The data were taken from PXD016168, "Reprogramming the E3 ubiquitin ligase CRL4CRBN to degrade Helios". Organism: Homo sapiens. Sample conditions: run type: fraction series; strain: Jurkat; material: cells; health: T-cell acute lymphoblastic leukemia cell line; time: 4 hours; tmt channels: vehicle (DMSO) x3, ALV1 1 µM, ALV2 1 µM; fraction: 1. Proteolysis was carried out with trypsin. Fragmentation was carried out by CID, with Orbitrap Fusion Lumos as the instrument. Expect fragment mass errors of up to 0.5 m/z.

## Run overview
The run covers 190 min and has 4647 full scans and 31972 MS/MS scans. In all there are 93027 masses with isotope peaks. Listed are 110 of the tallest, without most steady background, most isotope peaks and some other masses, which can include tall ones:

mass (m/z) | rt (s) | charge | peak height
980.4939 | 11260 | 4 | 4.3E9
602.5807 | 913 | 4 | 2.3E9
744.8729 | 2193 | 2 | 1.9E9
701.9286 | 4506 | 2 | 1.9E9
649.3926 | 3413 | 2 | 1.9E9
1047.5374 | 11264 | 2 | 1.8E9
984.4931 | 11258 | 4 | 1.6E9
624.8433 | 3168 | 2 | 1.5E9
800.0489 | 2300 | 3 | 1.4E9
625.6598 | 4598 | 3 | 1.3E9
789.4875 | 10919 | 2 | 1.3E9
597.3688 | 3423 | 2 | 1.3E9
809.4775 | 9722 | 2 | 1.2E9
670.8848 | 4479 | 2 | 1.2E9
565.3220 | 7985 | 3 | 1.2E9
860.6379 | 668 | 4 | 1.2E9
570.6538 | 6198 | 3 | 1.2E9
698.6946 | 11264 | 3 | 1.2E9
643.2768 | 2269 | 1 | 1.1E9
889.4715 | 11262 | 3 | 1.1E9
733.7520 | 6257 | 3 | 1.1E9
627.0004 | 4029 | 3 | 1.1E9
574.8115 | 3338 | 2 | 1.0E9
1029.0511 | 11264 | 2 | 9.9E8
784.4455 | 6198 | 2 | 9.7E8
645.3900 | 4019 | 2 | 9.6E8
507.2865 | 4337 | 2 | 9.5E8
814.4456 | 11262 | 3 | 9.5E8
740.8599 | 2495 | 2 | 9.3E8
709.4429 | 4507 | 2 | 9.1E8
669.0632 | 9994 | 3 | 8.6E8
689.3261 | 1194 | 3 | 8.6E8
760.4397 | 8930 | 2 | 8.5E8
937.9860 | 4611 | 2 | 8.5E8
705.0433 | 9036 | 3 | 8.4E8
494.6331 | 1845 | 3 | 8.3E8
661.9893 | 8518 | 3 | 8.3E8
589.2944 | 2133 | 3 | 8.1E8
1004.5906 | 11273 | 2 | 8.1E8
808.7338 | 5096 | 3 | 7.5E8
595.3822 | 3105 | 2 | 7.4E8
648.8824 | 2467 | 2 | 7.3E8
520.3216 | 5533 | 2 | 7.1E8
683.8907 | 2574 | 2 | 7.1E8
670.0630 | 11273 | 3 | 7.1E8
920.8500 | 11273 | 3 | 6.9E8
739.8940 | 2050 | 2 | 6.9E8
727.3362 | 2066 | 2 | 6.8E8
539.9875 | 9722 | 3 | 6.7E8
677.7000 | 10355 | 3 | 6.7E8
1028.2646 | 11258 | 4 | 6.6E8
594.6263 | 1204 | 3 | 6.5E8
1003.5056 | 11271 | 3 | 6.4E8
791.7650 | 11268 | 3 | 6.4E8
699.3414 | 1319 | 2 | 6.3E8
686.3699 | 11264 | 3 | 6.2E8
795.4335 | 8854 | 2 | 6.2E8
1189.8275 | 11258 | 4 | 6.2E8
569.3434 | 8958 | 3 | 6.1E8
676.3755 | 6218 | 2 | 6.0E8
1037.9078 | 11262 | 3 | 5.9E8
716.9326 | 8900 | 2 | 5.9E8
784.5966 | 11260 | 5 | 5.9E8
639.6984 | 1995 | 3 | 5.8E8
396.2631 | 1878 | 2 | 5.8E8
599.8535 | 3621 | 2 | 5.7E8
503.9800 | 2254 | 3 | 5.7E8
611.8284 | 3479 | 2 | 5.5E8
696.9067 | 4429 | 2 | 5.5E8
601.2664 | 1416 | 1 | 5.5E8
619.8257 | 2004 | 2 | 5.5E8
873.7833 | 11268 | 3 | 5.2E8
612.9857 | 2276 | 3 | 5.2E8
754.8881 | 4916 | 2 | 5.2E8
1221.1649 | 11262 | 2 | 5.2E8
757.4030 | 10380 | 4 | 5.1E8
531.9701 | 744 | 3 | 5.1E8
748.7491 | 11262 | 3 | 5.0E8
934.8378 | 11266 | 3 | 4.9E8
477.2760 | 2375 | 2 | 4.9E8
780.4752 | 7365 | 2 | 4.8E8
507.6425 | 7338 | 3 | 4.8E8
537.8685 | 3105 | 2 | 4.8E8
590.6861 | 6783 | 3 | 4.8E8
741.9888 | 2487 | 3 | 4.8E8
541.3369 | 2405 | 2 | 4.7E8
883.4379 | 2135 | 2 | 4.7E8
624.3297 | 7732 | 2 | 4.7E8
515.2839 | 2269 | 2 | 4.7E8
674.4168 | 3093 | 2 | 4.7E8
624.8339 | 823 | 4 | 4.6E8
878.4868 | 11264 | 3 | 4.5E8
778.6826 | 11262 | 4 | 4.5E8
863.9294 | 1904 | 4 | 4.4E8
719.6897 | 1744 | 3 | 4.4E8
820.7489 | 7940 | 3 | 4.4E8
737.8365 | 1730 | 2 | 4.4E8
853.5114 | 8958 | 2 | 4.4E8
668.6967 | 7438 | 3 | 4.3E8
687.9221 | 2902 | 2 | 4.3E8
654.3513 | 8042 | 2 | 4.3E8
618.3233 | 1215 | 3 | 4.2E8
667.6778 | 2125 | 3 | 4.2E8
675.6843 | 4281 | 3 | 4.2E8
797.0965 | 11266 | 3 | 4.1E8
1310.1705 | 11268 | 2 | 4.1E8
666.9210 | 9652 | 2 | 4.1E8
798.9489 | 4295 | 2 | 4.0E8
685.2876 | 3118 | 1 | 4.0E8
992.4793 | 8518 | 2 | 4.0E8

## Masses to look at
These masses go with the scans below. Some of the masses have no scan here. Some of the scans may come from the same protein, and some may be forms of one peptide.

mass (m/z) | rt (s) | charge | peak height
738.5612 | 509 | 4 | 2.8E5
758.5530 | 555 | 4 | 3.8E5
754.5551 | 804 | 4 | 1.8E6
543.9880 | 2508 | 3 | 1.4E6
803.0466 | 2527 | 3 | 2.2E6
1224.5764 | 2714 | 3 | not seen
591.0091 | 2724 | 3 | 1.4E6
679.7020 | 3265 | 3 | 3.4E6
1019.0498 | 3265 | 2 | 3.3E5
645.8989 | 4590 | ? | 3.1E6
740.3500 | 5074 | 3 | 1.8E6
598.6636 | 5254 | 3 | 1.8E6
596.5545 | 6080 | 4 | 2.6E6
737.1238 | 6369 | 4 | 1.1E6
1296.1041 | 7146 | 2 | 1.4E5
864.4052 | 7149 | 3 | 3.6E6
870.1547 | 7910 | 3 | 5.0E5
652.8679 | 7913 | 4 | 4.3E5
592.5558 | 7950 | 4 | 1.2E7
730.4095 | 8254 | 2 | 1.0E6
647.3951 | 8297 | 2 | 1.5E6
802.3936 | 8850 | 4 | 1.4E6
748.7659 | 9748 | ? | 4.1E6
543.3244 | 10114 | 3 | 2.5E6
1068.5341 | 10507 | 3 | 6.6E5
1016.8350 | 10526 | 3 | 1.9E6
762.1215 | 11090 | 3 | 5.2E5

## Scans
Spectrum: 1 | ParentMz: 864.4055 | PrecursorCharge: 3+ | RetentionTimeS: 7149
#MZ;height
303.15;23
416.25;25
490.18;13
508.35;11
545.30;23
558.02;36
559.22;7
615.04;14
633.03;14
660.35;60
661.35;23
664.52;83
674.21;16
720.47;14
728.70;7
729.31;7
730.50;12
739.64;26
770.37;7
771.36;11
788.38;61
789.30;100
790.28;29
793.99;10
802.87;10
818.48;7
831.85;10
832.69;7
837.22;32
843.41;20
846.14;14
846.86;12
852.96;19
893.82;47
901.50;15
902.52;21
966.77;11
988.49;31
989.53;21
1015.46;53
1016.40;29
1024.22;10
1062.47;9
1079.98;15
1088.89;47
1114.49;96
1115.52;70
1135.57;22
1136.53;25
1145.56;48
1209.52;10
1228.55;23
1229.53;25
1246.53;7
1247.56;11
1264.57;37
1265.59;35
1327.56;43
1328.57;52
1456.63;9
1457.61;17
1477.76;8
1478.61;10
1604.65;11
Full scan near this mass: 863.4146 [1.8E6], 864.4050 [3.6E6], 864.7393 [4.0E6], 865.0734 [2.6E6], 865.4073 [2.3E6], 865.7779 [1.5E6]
Putative IDs:
1. [TMT6plex]-GEEEDPEVNVEM[Oxidation]SLQDEIQR | very strong, 99%
Protein: WD repeat-containing protein 3 (WDR3, Q9UNX4)
Matched peaks: 303.15: y2; 416.25: y3 or b2; 508.35: b7++; 545.30: y4 or b3; 633.03: y10++; 660.35: y5; 661.35: y5 M+1; 664.52: b10++; 674.21: b4; 728.70: b11++; 730.50: y12-H2O++; 739.64: y12++; 770.37: y6-H2O; 771.36: b5-H2O or y6-NH3; 788.38: y6; 789.30: b5; 790.28: b5 M+1; 846.14: b13++; 901.50: y7; 966.77: b15++; 988.49: y8; 989.53: y8 M+1; 1015.46: b7; 1016.40: b7 M+1; 1024.22: y17++ or b16++; 1088.89: y18++ or b17++; 1114.49: b8; 1115.52: b8 M+1; 1135.57: y9; 1209.52: b19++; 1228.55: b9; 1246.53: y10-H2O; 1247.56: y10-NH3; 1264.57: y10; 1265.59: y10 M+1; 1327.56: b10; 1456.63: b11; 1477.76: y12

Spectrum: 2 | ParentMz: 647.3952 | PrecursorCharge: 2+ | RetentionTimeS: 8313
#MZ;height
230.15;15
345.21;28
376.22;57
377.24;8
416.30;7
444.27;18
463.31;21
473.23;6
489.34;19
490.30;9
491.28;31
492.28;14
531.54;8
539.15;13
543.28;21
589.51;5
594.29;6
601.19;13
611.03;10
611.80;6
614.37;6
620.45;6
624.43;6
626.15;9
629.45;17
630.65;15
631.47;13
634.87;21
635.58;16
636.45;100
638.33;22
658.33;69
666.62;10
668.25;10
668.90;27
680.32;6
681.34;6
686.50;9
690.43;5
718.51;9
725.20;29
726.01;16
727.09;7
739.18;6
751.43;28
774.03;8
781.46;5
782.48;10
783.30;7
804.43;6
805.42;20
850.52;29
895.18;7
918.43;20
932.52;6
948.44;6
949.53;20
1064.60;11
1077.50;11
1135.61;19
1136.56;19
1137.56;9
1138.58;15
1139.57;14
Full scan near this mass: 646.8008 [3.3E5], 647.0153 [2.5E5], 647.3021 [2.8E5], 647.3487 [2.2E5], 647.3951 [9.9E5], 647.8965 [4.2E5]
Putative IDs:
1. [TMT6plex]-DVVDFLK[TMT6plex] | very strong, 99%
Protein: UL16-binding protein 1 (ULBP1, Q9BZM6)
Matched peaks: 345.21: b1; 376.22: y1; 377.24: y1 M+1; 416.30: a2; 444.27: b2; 489.34: y2; 543.28: b3; 636.45: y3; 638.33: precursor-H2O++; 658.33: b4; 751.43: y4; 805.42: b5; 850.52: y5; 918.43: b6; 932.52: y6-NH3; 949.53: y6

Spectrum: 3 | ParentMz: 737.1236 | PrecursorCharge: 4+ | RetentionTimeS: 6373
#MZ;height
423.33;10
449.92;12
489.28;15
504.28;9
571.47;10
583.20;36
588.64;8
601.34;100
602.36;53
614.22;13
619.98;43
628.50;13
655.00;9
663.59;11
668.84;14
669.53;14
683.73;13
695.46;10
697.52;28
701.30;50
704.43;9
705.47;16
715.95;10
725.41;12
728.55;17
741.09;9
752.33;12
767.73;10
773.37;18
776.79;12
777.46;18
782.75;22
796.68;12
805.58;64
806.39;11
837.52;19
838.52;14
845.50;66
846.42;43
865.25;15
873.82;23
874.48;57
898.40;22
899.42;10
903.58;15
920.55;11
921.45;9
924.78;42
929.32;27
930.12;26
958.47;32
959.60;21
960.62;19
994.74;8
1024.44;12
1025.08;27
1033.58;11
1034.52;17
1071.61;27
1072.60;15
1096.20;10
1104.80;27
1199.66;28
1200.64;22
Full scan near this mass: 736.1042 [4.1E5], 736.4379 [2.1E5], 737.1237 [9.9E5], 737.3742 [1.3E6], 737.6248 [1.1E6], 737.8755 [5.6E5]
Putative IDs:
1. [TMT6plex]-TGTLQDLIQHGSPINNEC[Carbamidomethyl]HPSLER | very strong, 99%
Protein: Protein TASOR 2 (TASOR2, Q5VWN6)
Matched peaks: 489.28: b3; 504.28: y4; 583.20: y15+++; 601.34: y5; 668.84: b10++; 697.52: b11++; 701.30: y18+++; 741.09: b12++; 805.58: y14++; 845.50: b6; 846.42: b6 M+1; 873.82: y15++; 898.40: y7; 899.42: y7 M+1; 924.78: b23+++; 958.47: b7; 959.60: b7 M+1; 994.74: y17++; 1024.44: b17++; 1071.61: b8; 1072.60: b8 M+1; 1104.80: b18++; 1199.66: b9; 1200.64: b9 M+1

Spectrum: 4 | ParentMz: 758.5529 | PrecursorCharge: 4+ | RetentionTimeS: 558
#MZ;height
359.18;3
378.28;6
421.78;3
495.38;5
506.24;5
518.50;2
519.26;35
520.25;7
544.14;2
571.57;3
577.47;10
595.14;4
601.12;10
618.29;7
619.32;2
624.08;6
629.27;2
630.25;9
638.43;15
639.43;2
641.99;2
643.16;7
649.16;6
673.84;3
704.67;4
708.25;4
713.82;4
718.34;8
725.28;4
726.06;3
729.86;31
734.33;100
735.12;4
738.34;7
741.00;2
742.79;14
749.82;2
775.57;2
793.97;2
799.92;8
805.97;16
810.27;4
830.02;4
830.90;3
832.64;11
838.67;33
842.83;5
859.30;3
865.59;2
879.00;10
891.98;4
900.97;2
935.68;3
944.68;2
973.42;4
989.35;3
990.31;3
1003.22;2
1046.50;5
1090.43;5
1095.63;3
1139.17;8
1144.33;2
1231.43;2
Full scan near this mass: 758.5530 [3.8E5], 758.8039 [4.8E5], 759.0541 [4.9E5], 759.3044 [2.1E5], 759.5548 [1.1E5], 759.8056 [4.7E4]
Putative IDs:
1. [TMT6plex]-SSDVHSSGSSDAHMDASGPS[Phospho]DSDM[Oxidation]PSR | moderate, 80%
2. [TMT6plex]-SSDVHSSGSSDAHMDASGPSDS[Phospho]DM[Oxidation]PSR | very weak, 10%
Too few site-determining ions to place the modification firmly.
Protein: U2 snRNP-associated SURP motif-containing protein (U2SURP, O15042)
Matched peaks (top candidate): 359.18: y3; 506.24: y4; 519.26: b3; 520.25: b3 M+1; 577.47: b15+++; 601.12: b16+++; 618.29: b4; 619.32: b4 M+1; 630.25: b17+++; 638.43: b11++; 708.25: y6; 734.33: precursor-H3PO4++++; 742.79: b13++ or b21-H3PO4+++; 830.02: y16-H3PO4++; 832.64: y24-H2O+++ or y24-NH3+++; 838.67: y24+++; 865.59: b15++; 879.00: y16++; 900.97: b16++; 989.35: y9-H3PO4; 1095.63: y21++; 1139.17: y22++; 1144.33: y10; 1231.43: y11

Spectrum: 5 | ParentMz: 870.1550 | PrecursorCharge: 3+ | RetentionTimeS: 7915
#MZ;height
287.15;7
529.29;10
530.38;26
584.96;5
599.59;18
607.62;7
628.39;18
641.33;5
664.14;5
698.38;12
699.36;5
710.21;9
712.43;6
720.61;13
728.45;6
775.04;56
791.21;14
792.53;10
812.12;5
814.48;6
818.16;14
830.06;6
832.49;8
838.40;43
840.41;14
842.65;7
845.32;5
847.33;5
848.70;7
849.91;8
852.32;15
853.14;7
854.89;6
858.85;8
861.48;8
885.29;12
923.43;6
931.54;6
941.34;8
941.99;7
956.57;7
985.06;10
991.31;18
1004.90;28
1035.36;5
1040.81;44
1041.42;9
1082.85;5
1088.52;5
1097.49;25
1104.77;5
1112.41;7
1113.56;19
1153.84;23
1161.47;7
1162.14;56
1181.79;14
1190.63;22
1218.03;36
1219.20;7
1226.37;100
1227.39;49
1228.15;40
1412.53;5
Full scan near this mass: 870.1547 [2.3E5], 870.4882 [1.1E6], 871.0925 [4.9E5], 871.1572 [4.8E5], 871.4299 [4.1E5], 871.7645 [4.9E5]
Putative IDs:
1. [TMT6plex]-GPPC[Carbamidomethyl]GPVNC[Carbamidomethyl]NEK[TMT6plex]IVVLLQR | very strong, 99%
Protein: Proteasome activator complex subunit 1 (PSME1, Q06323)
Matched peaks: 287.15: b1; 529.29: y4; 584.96: b9++; 599.59: y8++ or y13-H2O+++; 628.39: y5; 641.33: b4; 664.14: y9++; 698.38: b5; 699.36: b5 M+1; 710.21: y16+++; 775.04: y18+++; 840.41: y7; 885.29: b12++; 985.06: y15++; 991.31: b14++; 1040.81: b15++; 1097.49: b16++; 1113.56: y17++; 1153.84: b17++; 1161.47: y18++; 1218.03: b18++

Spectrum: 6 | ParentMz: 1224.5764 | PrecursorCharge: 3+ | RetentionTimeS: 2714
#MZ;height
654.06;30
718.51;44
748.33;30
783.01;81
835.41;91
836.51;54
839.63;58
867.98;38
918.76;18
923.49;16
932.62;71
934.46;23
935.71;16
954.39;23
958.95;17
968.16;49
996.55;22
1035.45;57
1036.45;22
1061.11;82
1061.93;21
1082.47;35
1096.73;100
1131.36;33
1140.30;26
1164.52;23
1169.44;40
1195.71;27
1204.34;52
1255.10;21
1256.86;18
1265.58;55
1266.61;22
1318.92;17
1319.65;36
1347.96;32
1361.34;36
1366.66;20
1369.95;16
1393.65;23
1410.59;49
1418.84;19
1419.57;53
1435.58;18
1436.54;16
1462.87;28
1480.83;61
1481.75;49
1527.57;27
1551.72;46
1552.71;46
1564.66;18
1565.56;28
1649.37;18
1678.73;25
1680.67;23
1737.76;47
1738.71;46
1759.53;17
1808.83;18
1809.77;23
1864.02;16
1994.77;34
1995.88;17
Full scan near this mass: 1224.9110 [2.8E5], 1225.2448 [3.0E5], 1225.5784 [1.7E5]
Putative IDs:
1. [TMT6plex]-ETTYTEQSHEELGEAGEASQTETVSEENK[TMT6plex] | very strong, 98%
Protein: Oxysterol-binding protein-related protein 8 (OSBPL8, Q9BZF1)
Matched peaks: 654.06: b9++; 718.51: b10++; 748.33: y4; 783.01: b11++; 835.41: y5; 836.51: y5 M+1; 839.63: b12++; 867.98: b13++; 923.49: b14-H2O++; 932.62: b14++; 934.46: y6; 954.39: b6; 958.95: b15-H2O++; 968.16: b15++; 996.55: b16++; 1035.45: y7; 1036.45: y7 M+1; 1061.11: b17++; 1082.47: b7; 1096.73: b18++; 1140.30: b19++; 1164.52: y8; 1169.44: b8; 1204.34: b20++; 1265.58: y9; 1266.61: y9 M+1; 1318.92: b22++; 1369.95: b23++; 1393.65: y10; 1419.57: b24++; 1435.58: b10; 1436.54: b10 M+1; 1462.87: b25++; 1480.83: y11; 1481.75: y11 M+1; 1527.57: b26++; 1551.72: y12; 1552.71: y12 M+1; 1564.66: b11; 1680.67: y13; 1737.76: y14; 1738.71: y14 M+1; 1808.83: y15; 1809.77: y15 M+1; 1994.77: y17; 1995.88: y17 M+1

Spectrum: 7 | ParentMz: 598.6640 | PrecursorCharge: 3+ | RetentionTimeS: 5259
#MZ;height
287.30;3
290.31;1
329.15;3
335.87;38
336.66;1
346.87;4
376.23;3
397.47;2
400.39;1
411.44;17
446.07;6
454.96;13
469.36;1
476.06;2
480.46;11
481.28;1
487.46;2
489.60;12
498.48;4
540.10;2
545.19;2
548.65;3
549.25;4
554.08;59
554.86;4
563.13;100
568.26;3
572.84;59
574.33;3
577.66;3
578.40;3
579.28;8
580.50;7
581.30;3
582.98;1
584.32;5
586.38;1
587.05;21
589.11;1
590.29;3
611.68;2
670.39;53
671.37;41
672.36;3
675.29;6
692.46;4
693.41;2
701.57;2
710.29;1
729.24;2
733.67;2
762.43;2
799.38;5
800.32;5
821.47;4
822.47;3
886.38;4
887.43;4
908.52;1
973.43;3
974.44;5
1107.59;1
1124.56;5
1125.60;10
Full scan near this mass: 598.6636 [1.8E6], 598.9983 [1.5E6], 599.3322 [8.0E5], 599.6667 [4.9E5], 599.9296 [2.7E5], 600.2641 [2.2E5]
Putative IDs:
1. [TMT6plex]-HLVLESSEPPFGPR | very strong, 99%
Protein: Protein TASOR 2 (TASOR2, Q5VWN6)
Matched peaks: 287.30: y5++; 329.15: y3; 335.87: y6++; 346.87: b4++; 411.44: b5++; 454.96: b6++; 480.46: b2; 481.28: b2 M+1; 498.48: b7++; 554.08: b8-H2O++; 563.13: b8++; 579.28: b3; 670.39: y6; 692.46: b4; 799.38: y7; 821.47: b5; 886.38: y8; 973.43: y9; 1124.56: b8

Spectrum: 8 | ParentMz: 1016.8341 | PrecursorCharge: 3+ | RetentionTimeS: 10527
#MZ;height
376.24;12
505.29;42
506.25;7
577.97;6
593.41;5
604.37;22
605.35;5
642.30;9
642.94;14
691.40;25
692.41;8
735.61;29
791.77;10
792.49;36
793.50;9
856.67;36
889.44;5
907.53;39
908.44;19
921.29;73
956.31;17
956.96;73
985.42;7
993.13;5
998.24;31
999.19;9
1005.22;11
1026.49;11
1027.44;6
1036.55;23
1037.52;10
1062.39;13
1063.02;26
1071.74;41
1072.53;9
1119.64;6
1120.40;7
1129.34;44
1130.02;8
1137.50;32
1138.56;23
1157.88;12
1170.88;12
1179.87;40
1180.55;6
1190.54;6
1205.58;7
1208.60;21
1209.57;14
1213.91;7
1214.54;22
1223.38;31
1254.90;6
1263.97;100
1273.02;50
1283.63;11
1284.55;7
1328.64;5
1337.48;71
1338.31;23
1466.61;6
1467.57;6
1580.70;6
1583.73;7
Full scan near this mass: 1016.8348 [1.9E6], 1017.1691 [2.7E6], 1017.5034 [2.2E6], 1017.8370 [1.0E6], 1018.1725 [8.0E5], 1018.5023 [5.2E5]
Putative IDs:
1. [TMT6plex]-LHIC[Carbamidomethyl]ASDGAEWLEEATEDTSVEK[TMT6plex] | very strong, 99%
Protein: Ubiquitin-associated domain-containing protein 1 (UBAC1, Q9BSL1)
Matched peaks: 376.24: y1; 505.29: y2; 506.25: y2 M+1; 577.97: b9++; 593.41: b3; 604.37: y3; 605.35: y3 M+1; 642.30: b10++; 691.40: y4; 692.41: y4 M+1; 735.61: b11++; 791.77: b12++; 792.49: y5; 793.50: y5 M+1; 856.67: b13++; 889.44: y6-H2O; 907.53: y6; 908.44: y6 M+1; 921.29: b14++; 956.31: b15++; 998.24: b16-H2O++; 1026.49: b7; 1027.44: b7 M+1; 1036.55: y7; 1037.52: y7 M+1; 1062.39: b17-H2O++; 1071.74: b17++; 1119.64: y8-H2O; 1129.34: b18++; 1137.50: y8; 1138.56: y8 M+1; 1179.87: b19++; 1190.54: y9-H2O; 1208.60: y9; 1209.57: y9 M+1; 1214.54: b20-H2O++ or b20-NH3++; 1223.38: b20++; 1273.02: b21++; 1283.63: b10; 1284.55: b10 M+1; 1337.48: b22++ or y10; 1466.61: y11; 1467.57: y11 M+1

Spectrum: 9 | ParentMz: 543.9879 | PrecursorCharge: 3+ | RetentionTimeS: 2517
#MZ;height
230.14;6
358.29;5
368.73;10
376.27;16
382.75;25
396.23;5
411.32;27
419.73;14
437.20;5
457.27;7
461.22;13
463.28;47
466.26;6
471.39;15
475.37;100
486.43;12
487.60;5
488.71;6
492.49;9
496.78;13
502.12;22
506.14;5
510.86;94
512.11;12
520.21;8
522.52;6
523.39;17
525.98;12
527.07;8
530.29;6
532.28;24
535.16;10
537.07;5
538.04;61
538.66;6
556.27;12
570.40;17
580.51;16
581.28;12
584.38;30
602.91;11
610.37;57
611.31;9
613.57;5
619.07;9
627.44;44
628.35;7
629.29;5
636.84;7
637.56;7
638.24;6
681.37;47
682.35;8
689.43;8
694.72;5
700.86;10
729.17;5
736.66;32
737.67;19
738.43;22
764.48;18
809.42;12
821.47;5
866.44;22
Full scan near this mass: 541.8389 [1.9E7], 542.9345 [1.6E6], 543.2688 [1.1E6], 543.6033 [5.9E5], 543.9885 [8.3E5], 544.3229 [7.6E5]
Putative IDs:
1. [TMT6plex]-NLVAHGQAFSK[TMT6plex] | very strong, 99%
Protein: Armadillo repeat-containing protein 6 (ARMC6, Q6NXE6)
Matched peaks: 358.29: y1-H2O; 376.27: y1; 382.75: b5++; 396.23: y5-H2O++; 411.32: b6++; 457.27: b2; 463.28: y2; 466.26: b7-H2O++; 475.37: b7++; 510.86: b8++; 556.27: b3; 584.38: b9++; 610.37: y3; 611.31: y3 M+1; 619.07: b10-H2O++; 627.44: b4; 628.35: b4 M+1; 681.37: y4; 682.35: y4 M+1; 764.48: b5; 809.42: y5; 821.47: b6; 866.44: y6

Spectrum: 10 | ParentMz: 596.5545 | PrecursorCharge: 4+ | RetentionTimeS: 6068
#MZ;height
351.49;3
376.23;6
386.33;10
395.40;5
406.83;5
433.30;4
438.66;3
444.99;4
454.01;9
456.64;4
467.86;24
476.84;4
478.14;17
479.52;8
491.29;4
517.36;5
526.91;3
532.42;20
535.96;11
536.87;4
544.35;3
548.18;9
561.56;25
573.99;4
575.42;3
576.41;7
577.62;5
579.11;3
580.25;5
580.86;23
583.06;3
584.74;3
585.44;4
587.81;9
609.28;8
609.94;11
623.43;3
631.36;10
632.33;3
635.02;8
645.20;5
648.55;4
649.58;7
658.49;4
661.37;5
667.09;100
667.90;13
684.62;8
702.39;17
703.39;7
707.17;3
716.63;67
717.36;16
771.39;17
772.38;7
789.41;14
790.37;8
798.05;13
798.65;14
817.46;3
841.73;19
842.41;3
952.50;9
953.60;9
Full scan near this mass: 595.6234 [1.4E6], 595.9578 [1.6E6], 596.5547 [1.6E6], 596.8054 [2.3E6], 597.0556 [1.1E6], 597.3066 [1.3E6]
Putative IDs:
1. [TMT6plex]-SLSGGASYVDFLC[Carbamidomethyl]HM[Oxidation]HK[TMT6plex] | very strong, 99%
Protein: Protein transport protein Sec24C (SEC24C, P53992)
Matched peaks: 376.23: y1; 467.86: b8-H2O++; 478.14: y9+++; 479.52: y5++; 532.42: y10+++; 535.96: y6++; 561.56: y11+++; 631.36: b5; 632.33: b5 M+1; 667.09: y8++; 702.39: b6; 703.39: b6 M+1; 716.63: y9++; 771.39: b7-H2O; 772.38: b7-H2O M+1; 789.41: b7; 790.37: b7 M+1; 798.05: y10++; 841.73: y11++; 952.50: b8

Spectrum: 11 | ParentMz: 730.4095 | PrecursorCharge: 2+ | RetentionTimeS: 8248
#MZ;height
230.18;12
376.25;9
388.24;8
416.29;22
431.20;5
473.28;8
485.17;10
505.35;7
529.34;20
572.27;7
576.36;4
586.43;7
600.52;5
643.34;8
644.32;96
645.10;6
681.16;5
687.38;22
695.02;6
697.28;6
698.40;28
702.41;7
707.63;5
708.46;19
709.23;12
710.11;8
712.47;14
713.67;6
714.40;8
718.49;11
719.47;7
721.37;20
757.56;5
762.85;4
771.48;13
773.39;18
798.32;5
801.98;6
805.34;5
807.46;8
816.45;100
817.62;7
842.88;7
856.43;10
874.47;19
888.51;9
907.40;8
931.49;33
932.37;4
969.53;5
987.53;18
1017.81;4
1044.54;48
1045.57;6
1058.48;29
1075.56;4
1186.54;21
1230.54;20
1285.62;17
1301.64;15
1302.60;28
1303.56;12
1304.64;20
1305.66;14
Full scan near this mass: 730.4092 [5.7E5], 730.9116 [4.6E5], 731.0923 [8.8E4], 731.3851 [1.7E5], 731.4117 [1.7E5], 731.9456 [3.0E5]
Putative IDs:
1. [TMT6plex]-WLDETLAQVR | very strong, 99%
Protein: Kelch-like protein 8 (KLHL8, Q9P2G9)
Matched peaks: 388.24: a1; 416.29: b1; 473.28: y4; 529.34: b2; 586.43: y5; 644.32: b3; 687.38: y6; 721.37: precursor-H2O++; 773.39: b4; 816.45: y7; 817.62: y7 M+1; 856.43: b5-H2O; 874.47: b5; 931.49: y8; 932.37: y8 M+1; 969.53: b6-H2O; 987.53: b6; 1044.54: y9; 1045.57: y9 M+1; 1058.48: b7; 1186.54: b8; 1285.62: b9

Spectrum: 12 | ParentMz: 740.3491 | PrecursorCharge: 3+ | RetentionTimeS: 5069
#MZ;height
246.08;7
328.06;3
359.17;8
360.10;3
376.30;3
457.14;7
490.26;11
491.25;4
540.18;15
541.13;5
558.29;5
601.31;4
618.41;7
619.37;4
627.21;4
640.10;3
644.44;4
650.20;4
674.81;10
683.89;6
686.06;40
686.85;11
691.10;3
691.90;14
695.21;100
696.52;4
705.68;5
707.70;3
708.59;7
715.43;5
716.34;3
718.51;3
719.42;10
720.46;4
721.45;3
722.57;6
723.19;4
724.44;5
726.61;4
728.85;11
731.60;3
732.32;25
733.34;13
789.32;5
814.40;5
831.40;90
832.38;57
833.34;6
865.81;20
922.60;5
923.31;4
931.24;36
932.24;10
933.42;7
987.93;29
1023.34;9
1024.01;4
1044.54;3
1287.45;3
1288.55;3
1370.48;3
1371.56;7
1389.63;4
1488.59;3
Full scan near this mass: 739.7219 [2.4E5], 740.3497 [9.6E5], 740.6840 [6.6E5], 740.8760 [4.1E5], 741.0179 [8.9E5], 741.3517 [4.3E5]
Putative IDs:
1. [TMT6plex]-EEDEVPDDETVNQMIAR | strong, 90%
Protein: SWI/SNF-related matrix-associated actin-dependent regulator of chromatin subfamily A member 4 (SMARCA4, P51532)
Matched peaks: 246.08: y2; 490.26: y4; 491.25: y4 M+1; 601.31: y5-NH3; 618.41: y5; 644.44: b9++; 686.06: b10-H2O++ or y12-H2O++; 695.21: y12++ or b10++; 732.32: y6 or b4; 814.40: y7-NH3; 831.40: y7; 832.38: y7 M+1; 865.81: b13++; 931.24: y16++ or b14++; 987.93: b15++; 1023.34: b16++; 1287.45: b9

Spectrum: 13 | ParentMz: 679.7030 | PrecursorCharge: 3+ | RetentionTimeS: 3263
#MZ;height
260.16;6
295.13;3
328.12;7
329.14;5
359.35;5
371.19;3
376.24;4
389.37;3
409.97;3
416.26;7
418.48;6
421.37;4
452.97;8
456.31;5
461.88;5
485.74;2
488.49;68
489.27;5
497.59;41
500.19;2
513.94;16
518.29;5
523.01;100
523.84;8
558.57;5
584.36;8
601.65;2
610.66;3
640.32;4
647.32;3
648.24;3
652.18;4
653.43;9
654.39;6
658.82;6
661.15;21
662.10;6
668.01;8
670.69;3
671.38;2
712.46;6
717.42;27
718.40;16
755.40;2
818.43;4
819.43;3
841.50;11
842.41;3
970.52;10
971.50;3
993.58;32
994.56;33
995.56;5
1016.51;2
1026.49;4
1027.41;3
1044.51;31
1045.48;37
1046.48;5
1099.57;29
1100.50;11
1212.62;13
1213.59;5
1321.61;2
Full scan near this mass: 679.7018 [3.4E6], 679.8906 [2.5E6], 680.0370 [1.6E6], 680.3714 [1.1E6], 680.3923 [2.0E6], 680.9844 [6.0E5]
Putative IDs:
1. [TMT6plex]-VSPPAPGSAPETPEDK[TMT6plex] | very strong, 99%
Protein: Unconventional myosin-IXb (MYO9B, Q13459)
Matched peaks: 376.24: y1; 416.26: b2; 452.97: b8-H2O++; 461.88: b8++; 488.49: b9-H2O++; 497.59: b9++; 523.01: y7++; 558.57: y8++; 653.43: a5; 661.15: b12++; 717.42: y4; 718.40: y4 M+1; 818.43: y5; 993.58: b9; 1026.49: y7-H2O; 1044.51: y7

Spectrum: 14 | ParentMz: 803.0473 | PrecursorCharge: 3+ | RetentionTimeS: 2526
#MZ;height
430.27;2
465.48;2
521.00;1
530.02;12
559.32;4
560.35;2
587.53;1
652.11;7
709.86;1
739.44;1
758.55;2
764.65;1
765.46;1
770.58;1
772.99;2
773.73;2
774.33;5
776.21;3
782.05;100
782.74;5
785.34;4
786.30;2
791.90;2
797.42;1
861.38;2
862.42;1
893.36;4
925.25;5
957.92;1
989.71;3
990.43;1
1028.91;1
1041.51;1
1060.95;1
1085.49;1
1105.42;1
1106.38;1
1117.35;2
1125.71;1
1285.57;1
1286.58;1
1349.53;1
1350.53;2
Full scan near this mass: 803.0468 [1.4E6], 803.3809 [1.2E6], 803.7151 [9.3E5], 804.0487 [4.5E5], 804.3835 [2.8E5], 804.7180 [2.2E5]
Putative IDs:
1. [TMT6plex]-ANAM[Oxidation]LDEDEDERVDEAALR | very strong, 99%
Protein: Ubiquitin-associated domain-containing protein 1 (UBAC1, Q9BSL1)
Matched peaks: 530.02: y9++; 559.32: y5; 652.11: y11++; 774.33: y13++; 989.71: b15++; 1349.53: b10

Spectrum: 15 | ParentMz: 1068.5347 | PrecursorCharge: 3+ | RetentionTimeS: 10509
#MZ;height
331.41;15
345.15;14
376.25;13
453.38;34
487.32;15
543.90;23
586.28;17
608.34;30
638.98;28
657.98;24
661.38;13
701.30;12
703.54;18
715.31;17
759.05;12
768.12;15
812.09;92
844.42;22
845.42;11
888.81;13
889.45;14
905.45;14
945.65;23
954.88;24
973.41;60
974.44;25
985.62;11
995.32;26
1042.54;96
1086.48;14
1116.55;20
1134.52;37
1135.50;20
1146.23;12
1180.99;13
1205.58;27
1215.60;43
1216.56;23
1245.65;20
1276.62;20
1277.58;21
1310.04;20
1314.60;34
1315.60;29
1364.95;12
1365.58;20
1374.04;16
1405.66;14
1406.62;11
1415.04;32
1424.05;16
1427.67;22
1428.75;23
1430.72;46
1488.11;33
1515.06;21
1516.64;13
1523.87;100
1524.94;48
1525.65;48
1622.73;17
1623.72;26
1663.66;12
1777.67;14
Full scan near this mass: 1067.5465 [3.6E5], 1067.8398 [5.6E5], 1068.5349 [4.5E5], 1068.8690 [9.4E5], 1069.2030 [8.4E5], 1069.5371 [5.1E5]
Putative IDs:
1. [TMT6plex]-DIQEEELEVLLEEEAAGGDEDREK[TMT6plex] | very strong, 99%
Protein: Unconventional myosin-IXb (MYO9B, Q13459)
Matched peaks: 331.41: y3++; 345.15: b1; 376.25: y1; 453.38: y5++; 487.32: y2-H2O or b6++; 543.90: b7++; 586.28: b3; 638.98: y10++; 661.38: y3; 703.54: y11++; 715.31: b4; 759.05: y12-H2O++; 768.12: y12++; 844.42: b5; 845.42: b5 M+1; 888.81: y14++; 905.45: y5; 945.65: y15++; 973.41: b6; 974.44: b6 M+1; 995.32: y16++; 1086.48: b7; 1116.55: y8-H2O or y18++; 1134.52: y8; 1135.50: y8 M+1; 1180.99: y19++; 1205.58: y9; 1215.60: b8; 1216.56: b8 M+1; 1276.62: y10; 1310.04: y21++; 1314.60: b9; 1315.60: b9 M+1; 1374.04: y22++; 1405.66: y11; 1406.62: y11 M+1; 1415.04: b23++; 1427.67: b10; 1428.75: b10 M+1; 1516.64: y12-H2O; 1523.87: b11-NH3; 1524.94: b11-NH3 M+1; 1663.66: y13

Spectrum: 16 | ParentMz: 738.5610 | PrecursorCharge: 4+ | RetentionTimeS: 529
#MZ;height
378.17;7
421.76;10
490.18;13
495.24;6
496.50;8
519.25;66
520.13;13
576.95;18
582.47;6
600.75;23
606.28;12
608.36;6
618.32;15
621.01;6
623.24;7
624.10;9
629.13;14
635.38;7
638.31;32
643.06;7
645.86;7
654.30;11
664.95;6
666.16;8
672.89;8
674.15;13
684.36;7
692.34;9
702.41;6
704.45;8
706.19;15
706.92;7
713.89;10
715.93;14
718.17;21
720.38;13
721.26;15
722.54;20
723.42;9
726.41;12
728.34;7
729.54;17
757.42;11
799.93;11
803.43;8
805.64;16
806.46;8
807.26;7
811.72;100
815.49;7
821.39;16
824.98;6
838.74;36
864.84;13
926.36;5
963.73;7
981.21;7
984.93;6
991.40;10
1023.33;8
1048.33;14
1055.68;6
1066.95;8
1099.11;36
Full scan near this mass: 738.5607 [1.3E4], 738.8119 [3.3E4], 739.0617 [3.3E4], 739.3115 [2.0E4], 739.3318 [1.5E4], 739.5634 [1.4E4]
Putative IDs:
1. [TMT6plex]-SSDVHSSGSSDAHM[Oxidation]DASGPSDSDMPSR | very strong, 99%
Protein: U2 snRNP-associated SURP motif-containing protein (U2SURP, O15042)
Matched peaks: 378.17: b5++; 421.76: b6++; 490.18: y4; 519.25: b3; 520.13: b3 M+1; 618.32: b4; 638.31: b11++; 674.15: b12++ or y6-H2O; 692.34: y6; 715.93: b20+++; 803.43: y15++; 811.72: y24+++; 838.74: y16++; 991.40: y9; 1048.33: y10; 1099.11: y22++

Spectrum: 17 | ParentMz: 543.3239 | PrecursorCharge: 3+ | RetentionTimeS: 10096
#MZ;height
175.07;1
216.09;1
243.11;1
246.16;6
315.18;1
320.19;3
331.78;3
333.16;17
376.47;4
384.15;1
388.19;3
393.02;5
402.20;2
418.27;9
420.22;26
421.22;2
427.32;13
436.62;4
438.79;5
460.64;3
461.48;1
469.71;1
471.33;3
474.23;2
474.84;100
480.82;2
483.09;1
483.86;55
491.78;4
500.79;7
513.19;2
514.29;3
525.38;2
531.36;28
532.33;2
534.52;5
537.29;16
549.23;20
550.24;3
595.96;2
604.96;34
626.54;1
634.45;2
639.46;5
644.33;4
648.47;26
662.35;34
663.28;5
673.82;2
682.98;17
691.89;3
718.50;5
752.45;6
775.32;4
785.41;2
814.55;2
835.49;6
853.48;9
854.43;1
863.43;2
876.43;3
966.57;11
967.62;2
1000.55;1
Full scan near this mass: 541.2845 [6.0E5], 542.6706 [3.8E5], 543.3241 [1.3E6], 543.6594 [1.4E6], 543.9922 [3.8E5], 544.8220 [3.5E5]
Putative IDs:
1. [TMT6plex]-LQAPLTLLESSAR | very strong, 99%
Protein: Leucine-rich repeat protein 1 (LRR1, Q96L50)
Matched peaks: 246.16: y2; 331.78: y6++; 333.16: y3; 388.19: y7++; 402.20: y4-H2O; 418.27: b6-H2O++; 420.22: y4; 421.22: y4 M+1; 427.32: b6++; 438.79: y8++; 471.33: b2; 474.84: b7-H2O++; 483.86: b7++; 514.29: a3; 525.38: b3-NH3; 531.36: b8-H2O++; 537.29: precursor-H2O+++; 549.23: y5; 550.24: y5 M+1; 595.96: b9-H2O++; 604.96: b9++; 644.33: y6-H2O; 648.47: b10++; 662.35: y6; 663.28: y6 M+1; 682.98: b11-H2O++; 691.89: b11++; 718.50: b12-H2O++; 752.45: b5; 775.32: y7; 835.49: b6-H2O; 853.48: b6; 854.43: b6 M+1; 876.43: y8; 966.57: b7; 967.62: b7 M+1

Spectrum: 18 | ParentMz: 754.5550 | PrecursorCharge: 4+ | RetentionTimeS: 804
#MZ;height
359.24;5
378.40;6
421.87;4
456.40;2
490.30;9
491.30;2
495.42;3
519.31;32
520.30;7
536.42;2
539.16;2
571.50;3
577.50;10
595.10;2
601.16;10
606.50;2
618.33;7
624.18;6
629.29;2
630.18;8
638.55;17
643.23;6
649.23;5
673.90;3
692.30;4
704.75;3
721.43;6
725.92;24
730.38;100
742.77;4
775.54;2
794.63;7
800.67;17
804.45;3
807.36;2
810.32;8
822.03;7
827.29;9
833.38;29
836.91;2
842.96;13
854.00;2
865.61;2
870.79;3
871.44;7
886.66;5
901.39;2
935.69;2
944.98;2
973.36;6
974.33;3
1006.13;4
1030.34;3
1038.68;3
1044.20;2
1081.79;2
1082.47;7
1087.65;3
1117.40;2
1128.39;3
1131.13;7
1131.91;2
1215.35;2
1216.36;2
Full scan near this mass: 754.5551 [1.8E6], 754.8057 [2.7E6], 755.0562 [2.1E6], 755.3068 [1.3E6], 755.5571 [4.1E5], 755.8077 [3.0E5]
Compared with scan 16, the neutral mass is about 63.98 Da heavier. The peaks in common include that scan's b3, b4, b11++, y4 and y6. Shifted by that mass, divided by the ion's charge: scan 16's y22++ to 1131.13, y24+++ to 833.38.
Putative IDs:
1. [TMT6plex]-SSDVHSSGSSDAHMDASGPS[Phospho]DSDMPSR | moderate, 75%
2. [TMT6plex]-SSDVHSSGSSDAHMDAS[Phospho]GPSDSDMPSR | very weak, 15%
Too few site-determining ions to place the modification firmly.
Protein: U2 snRNP-associated SURP motif-containing protein (U2SURP, O15042)
Matched peaks (top candidate): 359.24: y3; 490.30: y4; 519.31: b3; 520.30: b3 M+1; 577.50: b15+++; 601.16: b16+++; 618.33: b4; 630.18: b17+++; 638.55: b11++; 692.30: y6; 730.38: precursor-H3PO4++++; 807.36: y7; 810.32: b23-H3PO4+++; 822.03: y16-H3PO4++; 833.38: y24+++; 842.96: b23+++; 1030.34: y10-H3PO4; 1038.68: y21-H3PO4++; 1044.20: y20++; 1087.65: y21++; 1117.40: y11-H3PO4; 1128.39: y10; 1131.13: y22++; 1215.35: y11; 1216.36: y11 M+1

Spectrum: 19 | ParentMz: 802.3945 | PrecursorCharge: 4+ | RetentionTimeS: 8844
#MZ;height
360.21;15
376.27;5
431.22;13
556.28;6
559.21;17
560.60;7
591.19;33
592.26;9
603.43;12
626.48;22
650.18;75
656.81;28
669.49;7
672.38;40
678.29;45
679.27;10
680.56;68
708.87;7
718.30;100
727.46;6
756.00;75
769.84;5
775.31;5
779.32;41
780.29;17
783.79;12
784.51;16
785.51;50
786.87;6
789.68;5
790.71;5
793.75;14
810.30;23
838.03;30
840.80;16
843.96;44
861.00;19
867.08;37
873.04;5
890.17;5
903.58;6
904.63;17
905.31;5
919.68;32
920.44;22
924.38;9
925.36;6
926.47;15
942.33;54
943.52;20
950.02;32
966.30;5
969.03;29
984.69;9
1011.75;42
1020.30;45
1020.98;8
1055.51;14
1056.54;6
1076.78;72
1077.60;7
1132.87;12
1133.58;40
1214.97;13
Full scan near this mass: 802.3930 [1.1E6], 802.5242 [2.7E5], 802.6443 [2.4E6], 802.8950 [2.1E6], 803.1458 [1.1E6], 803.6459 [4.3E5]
Putative IDs:
1. [TMT6plex]-HDDRLNEESGALLQC[Carbamidomethyl]ALLYTSC[Carbamidomethyl]AGQR | very strong, 99%
Protein: Protein transport protein Sec24C (SEC24C, P53992)
Matched peaks: 360.21: y3; 431.22: y4; 591.19: y5; 592.26: y5 M+1; 603.43: b14+++; 656.81: b15+++; 678.29: y6; 679.27: y6 M+1; 680.56: b16+++; 718.30: b17+++; 727.46: b11++; 779.32: y7; 780.29: y7 M+1; 783.79: b12++; 810.30: b19+++; 840.80: b13++; 843.96: b20+++; 904.63: b14++; 924.38: y8-H2O; 926.47: b22+++; 942.33: y8; 943.52: y8 M+1; 950.02: b23+++; 969.03: b24+++; 984.69: b15++; 1011.75: b25+++; 1020.30: b16++; 1055.51: y9; 1056.54: y9 M+1; 1076.78: b17++; 1132.87: b18++; 1214.97: b19++

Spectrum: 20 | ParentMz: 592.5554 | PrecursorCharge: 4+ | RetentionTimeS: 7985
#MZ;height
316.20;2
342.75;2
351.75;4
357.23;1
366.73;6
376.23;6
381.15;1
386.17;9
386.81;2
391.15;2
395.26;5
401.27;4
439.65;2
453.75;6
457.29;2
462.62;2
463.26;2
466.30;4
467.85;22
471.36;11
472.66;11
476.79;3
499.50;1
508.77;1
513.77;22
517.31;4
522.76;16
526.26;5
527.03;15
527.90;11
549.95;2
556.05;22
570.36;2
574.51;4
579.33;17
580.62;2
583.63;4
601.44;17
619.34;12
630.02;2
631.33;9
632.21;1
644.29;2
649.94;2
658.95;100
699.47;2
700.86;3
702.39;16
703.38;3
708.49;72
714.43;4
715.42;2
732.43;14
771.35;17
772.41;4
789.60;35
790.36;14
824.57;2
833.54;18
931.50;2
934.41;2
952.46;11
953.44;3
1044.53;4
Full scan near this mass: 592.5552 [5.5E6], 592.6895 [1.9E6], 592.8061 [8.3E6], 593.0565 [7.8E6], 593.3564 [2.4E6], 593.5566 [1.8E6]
Compared with scan 10, this peptide measures about 16.00 Da lighter. Shared peaks include scan 10's b5, b6, b8 and y1. Shifted by that mass, divided by the ion's charge: scan 10's y5++ to 471.36, y8++ to 658.95, y9++ to 708.49, y9+++ to 472.66, y10+++ to 527.03.
Putative IDs:
1. [TMT6plex]-SLSGGASYVDFLC[Carbamidomethyl]HMHK[TMT6plex] | very strong, 99%
Protein: Protein transport protein Sec24C (SEC24C, P53992)
Matched peaks: 376.23: y1; 467.85: b8-H2O++; 471.36: y5++; 472.66: y9+++; 476.79: b8++; 517.31: b3; 526.26: b9++; 527.03: y10+++; 556.05: y11+++; 601.44: y7++; 631.33: b5; 632.21: b5 M+1; 658.95: y8++; 702.39: b6; 703.38: b6 M+1; 708.49: y9++; 771.35: b7-H2O; 772.41: b7-H2O M+1; 789.60: y10++ or b7; 833.54: y11++; 952.46: b8; 953.44: b8 M+1

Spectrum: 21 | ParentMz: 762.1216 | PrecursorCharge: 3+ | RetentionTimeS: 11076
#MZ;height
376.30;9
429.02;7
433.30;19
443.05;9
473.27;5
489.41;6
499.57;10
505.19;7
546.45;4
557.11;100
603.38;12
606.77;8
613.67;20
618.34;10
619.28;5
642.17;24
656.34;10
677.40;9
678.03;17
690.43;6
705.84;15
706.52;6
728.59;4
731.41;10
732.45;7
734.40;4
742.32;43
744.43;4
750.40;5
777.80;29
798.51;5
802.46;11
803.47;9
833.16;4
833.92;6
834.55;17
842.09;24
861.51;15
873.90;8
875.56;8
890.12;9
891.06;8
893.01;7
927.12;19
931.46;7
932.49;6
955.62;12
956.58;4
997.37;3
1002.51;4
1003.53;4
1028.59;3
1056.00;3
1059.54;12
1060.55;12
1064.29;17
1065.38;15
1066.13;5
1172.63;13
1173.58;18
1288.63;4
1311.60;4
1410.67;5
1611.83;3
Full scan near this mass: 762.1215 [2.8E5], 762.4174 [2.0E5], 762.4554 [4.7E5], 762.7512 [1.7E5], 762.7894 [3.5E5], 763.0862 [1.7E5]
Putative IDs:
1. [TMT6plex]-SK[TMT6plex]PILDLGAEALIMQAR | very strong, 99%
Protein: Armadillo repeat-containing protein 6 (ARMC6, Q6NXE6)
Matched peaks: 443.05: b4++; 499.57: b5++; 505.19: y4; 557.11: b6++; 613.67: b7++; 618.34: y5; 619.28: y5 M+1; 642.17: b8++; 677.40: b9++; 731.41: y6; 742.32: b10++; 777.80: b11++; 802.46: y7; 833.92: b12++; 931.46: y8; 1002.51: y9; 1059.54: y10; 1172.63: y11

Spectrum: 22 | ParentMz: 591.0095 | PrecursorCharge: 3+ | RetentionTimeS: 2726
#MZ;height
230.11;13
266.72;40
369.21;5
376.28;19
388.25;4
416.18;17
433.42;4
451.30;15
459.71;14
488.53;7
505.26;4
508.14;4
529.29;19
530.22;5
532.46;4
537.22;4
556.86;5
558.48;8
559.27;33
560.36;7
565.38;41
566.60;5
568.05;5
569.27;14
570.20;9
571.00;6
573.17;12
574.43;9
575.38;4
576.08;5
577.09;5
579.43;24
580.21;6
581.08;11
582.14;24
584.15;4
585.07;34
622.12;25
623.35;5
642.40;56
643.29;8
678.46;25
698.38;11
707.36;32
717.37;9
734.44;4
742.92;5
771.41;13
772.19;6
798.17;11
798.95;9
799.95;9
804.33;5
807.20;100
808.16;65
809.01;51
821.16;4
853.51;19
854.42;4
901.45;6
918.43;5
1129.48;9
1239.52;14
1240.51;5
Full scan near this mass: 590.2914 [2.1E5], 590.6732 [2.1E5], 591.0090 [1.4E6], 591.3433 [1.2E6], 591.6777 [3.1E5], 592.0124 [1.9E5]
Putative IDs:
1. [TMT6plex]-GELLPNPSSDRK[TMT6plex] | very strong, 99%
Protein: Protein TASOR 2 (TASOR2, Q5VWN6)
Matched peaks: 266.72: y2++; 376.28: y1; 388.25: a2; 416.18: b2; 459.71: y6++; 529.29: b3; 530.22: b3 M+1; 532.46: y2; 565.38: y8++; 585.07: precursor-H2O+++; 622.12: y9++; 642.40: b4; 643.29: b4 M+1; 678.46: y10++; 698.38: b11++; 717.37: y4-NH3; 734.44: y4; 742.92: y11++; 853.51: b6; 854.42: b6 M+1; 901.45: y6-NH3; 918.43: y6; 1129.48: y8; 1239.52: b10; 1240.51: b10 M+1

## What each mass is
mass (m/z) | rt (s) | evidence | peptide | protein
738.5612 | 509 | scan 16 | [TMT6plex]-SSDVHSSGSSDAHM[Oxidation]DASGPSDSDMPSR | U2SURP
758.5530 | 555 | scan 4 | [TMT6plex]-SSDVHSSGSSDAHMDASGPS[Phospho]DSDM[Oxidation]PSR (site uncertain) | U2SURP
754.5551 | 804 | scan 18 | [TMT6plex]-SSDVHSSGSSDAHMDASGPS[Phospho]DSDMPSR (site uncertain) | U2SURP
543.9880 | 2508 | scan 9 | [TMT6plex]-NLVAHGQAFSK[TMT6plex] | ARMC6
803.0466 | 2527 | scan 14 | [TMT6plex]-ANAM[Oxidation]LDEDEDERVDEAALR | UBAC1
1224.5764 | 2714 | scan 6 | [TMT6plex]-ETTYTEQSHEELGEAGEASQTETVSEENK[TMT6plex] | OSBPL8
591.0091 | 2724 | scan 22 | [TMT6plex]-GELLPNPSSDRK[TMT6plex] | TASOR2
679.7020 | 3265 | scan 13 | [TMT6plex]-VSPPAPGSAPETPEDK[TMT6plex] | MYO9B
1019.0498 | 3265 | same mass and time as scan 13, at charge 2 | [TMT6plex]-VSPPAPGSAPETPEDK[TMT6plex] | MYO9B
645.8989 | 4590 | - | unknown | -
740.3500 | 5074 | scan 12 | [TMT6plex]-EEDEVPDDETVNQMIAR | SMARCA4
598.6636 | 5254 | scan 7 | [TMT6plex]-HLVLESSEPPFGPR | TASOR2
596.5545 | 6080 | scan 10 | [TMT6plex]-SLSGGASYVDFLC[Carbamidomethyl]HM[Oxidation]HK[TMT6plex] | SEC24C
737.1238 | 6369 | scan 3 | [TMT6plex]-TGTLQDLIQHGSPINNEC[Carbamidomethyl]HPSLER | TASOR2
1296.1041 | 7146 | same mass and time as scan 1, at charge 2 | [TMT6plex]-GEEEDPEVNVEM[Oxidation]SLQDEIQR | WDR3
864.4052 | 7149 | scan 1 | [TMT6plex]-GEEEDPEVNVEM[Oxidation]SLQDEIQR | WDR3
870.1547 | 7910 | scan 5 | [TMT6plex]-GPPC[Carbamidomethyl]GPVNC[Carbamidomethyl]NEK[TMT6plex]IVVLLQR | PSME1
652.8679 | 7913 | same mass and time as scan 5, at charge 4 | [TMT6plex]-GPPC[Carbamidomethyl]GPVNC[Carbamidomethyl]NEK[TMT6plex]IVVLLQR | PSME1
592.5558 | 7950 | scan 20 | [TMT6plex]-SLSGGASYVDFLC[Carbamidomethyl]HMHK[TMT6plex] | SEC24C
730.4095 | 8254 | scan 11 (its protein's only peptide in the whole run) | [TMT6plex]-WLDETLAQVR | KLHL8 (rests on one peptide)
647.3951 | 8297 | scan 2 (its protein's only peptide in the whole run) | [TMT6plex]-DVVDFLK[TMT6plex] | ULBP1 (rests on one peptide)
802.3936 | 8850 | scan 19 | [TMT6plex]-HDDRLNEESGALLQC[Carbamidomethyl]ALLYTSC[Carbamidomethyl]AGQR | SEC24C
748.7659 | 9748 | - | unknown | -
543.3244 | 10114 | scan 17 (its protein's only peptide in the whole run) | [TMT6plex]-LQAPLTLLESSAR | LRR1 (rests on one peptide)
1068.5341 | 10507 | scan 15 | [TMT6plex]-DIQEEELEVLLEEEAAGGDEDREK[TMT6plex] | MYO9B
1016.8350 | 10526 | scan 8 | [TMT6plex]-LHIC[Carbamidomethyl]ASDGAEWLEEATEDTSVEK[TMT6plex] | UBAC1
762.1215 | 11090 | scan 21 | [TMT6plex]-SK[TMT6plex]PILDLGAEALIMQAR | ARMC6

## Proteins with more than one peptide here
- Scans 3, 7 and 22: 3 peptides of Protein TASOR 2 (TASOR2, Q5VWN6). These scans cover residues 593-604, 1014-1037 and 1566-1579 of its 2430 residues.
- Scans 8 and 14: 2 peptides of Ubiquitin-associated domain-containing protein 1 (UBAC1, Q9BSL1). These scans cover residues 16-38 and 180-198 of its 405 residues.
- Scans 9 and 21: 2 peptides of Armadillo repeat-containing protein 6 (ARMC6, Q6NXE6). These scans cover residues 440-465 of its 501 residues.
- Scans 10, 19 and 20: 2 peptides of Protein transport protein Sec24C (SEC24C, P53992). These scans cover residues 795-820 and 1071-1087 of its 1094 residues.
- Scans 13 and 15: 2 peptides of Unconventional myosin-IXb (MYO9B, Q13459). These scans cover residues 1260-1275 and 1940-1963 of its 2157 residues.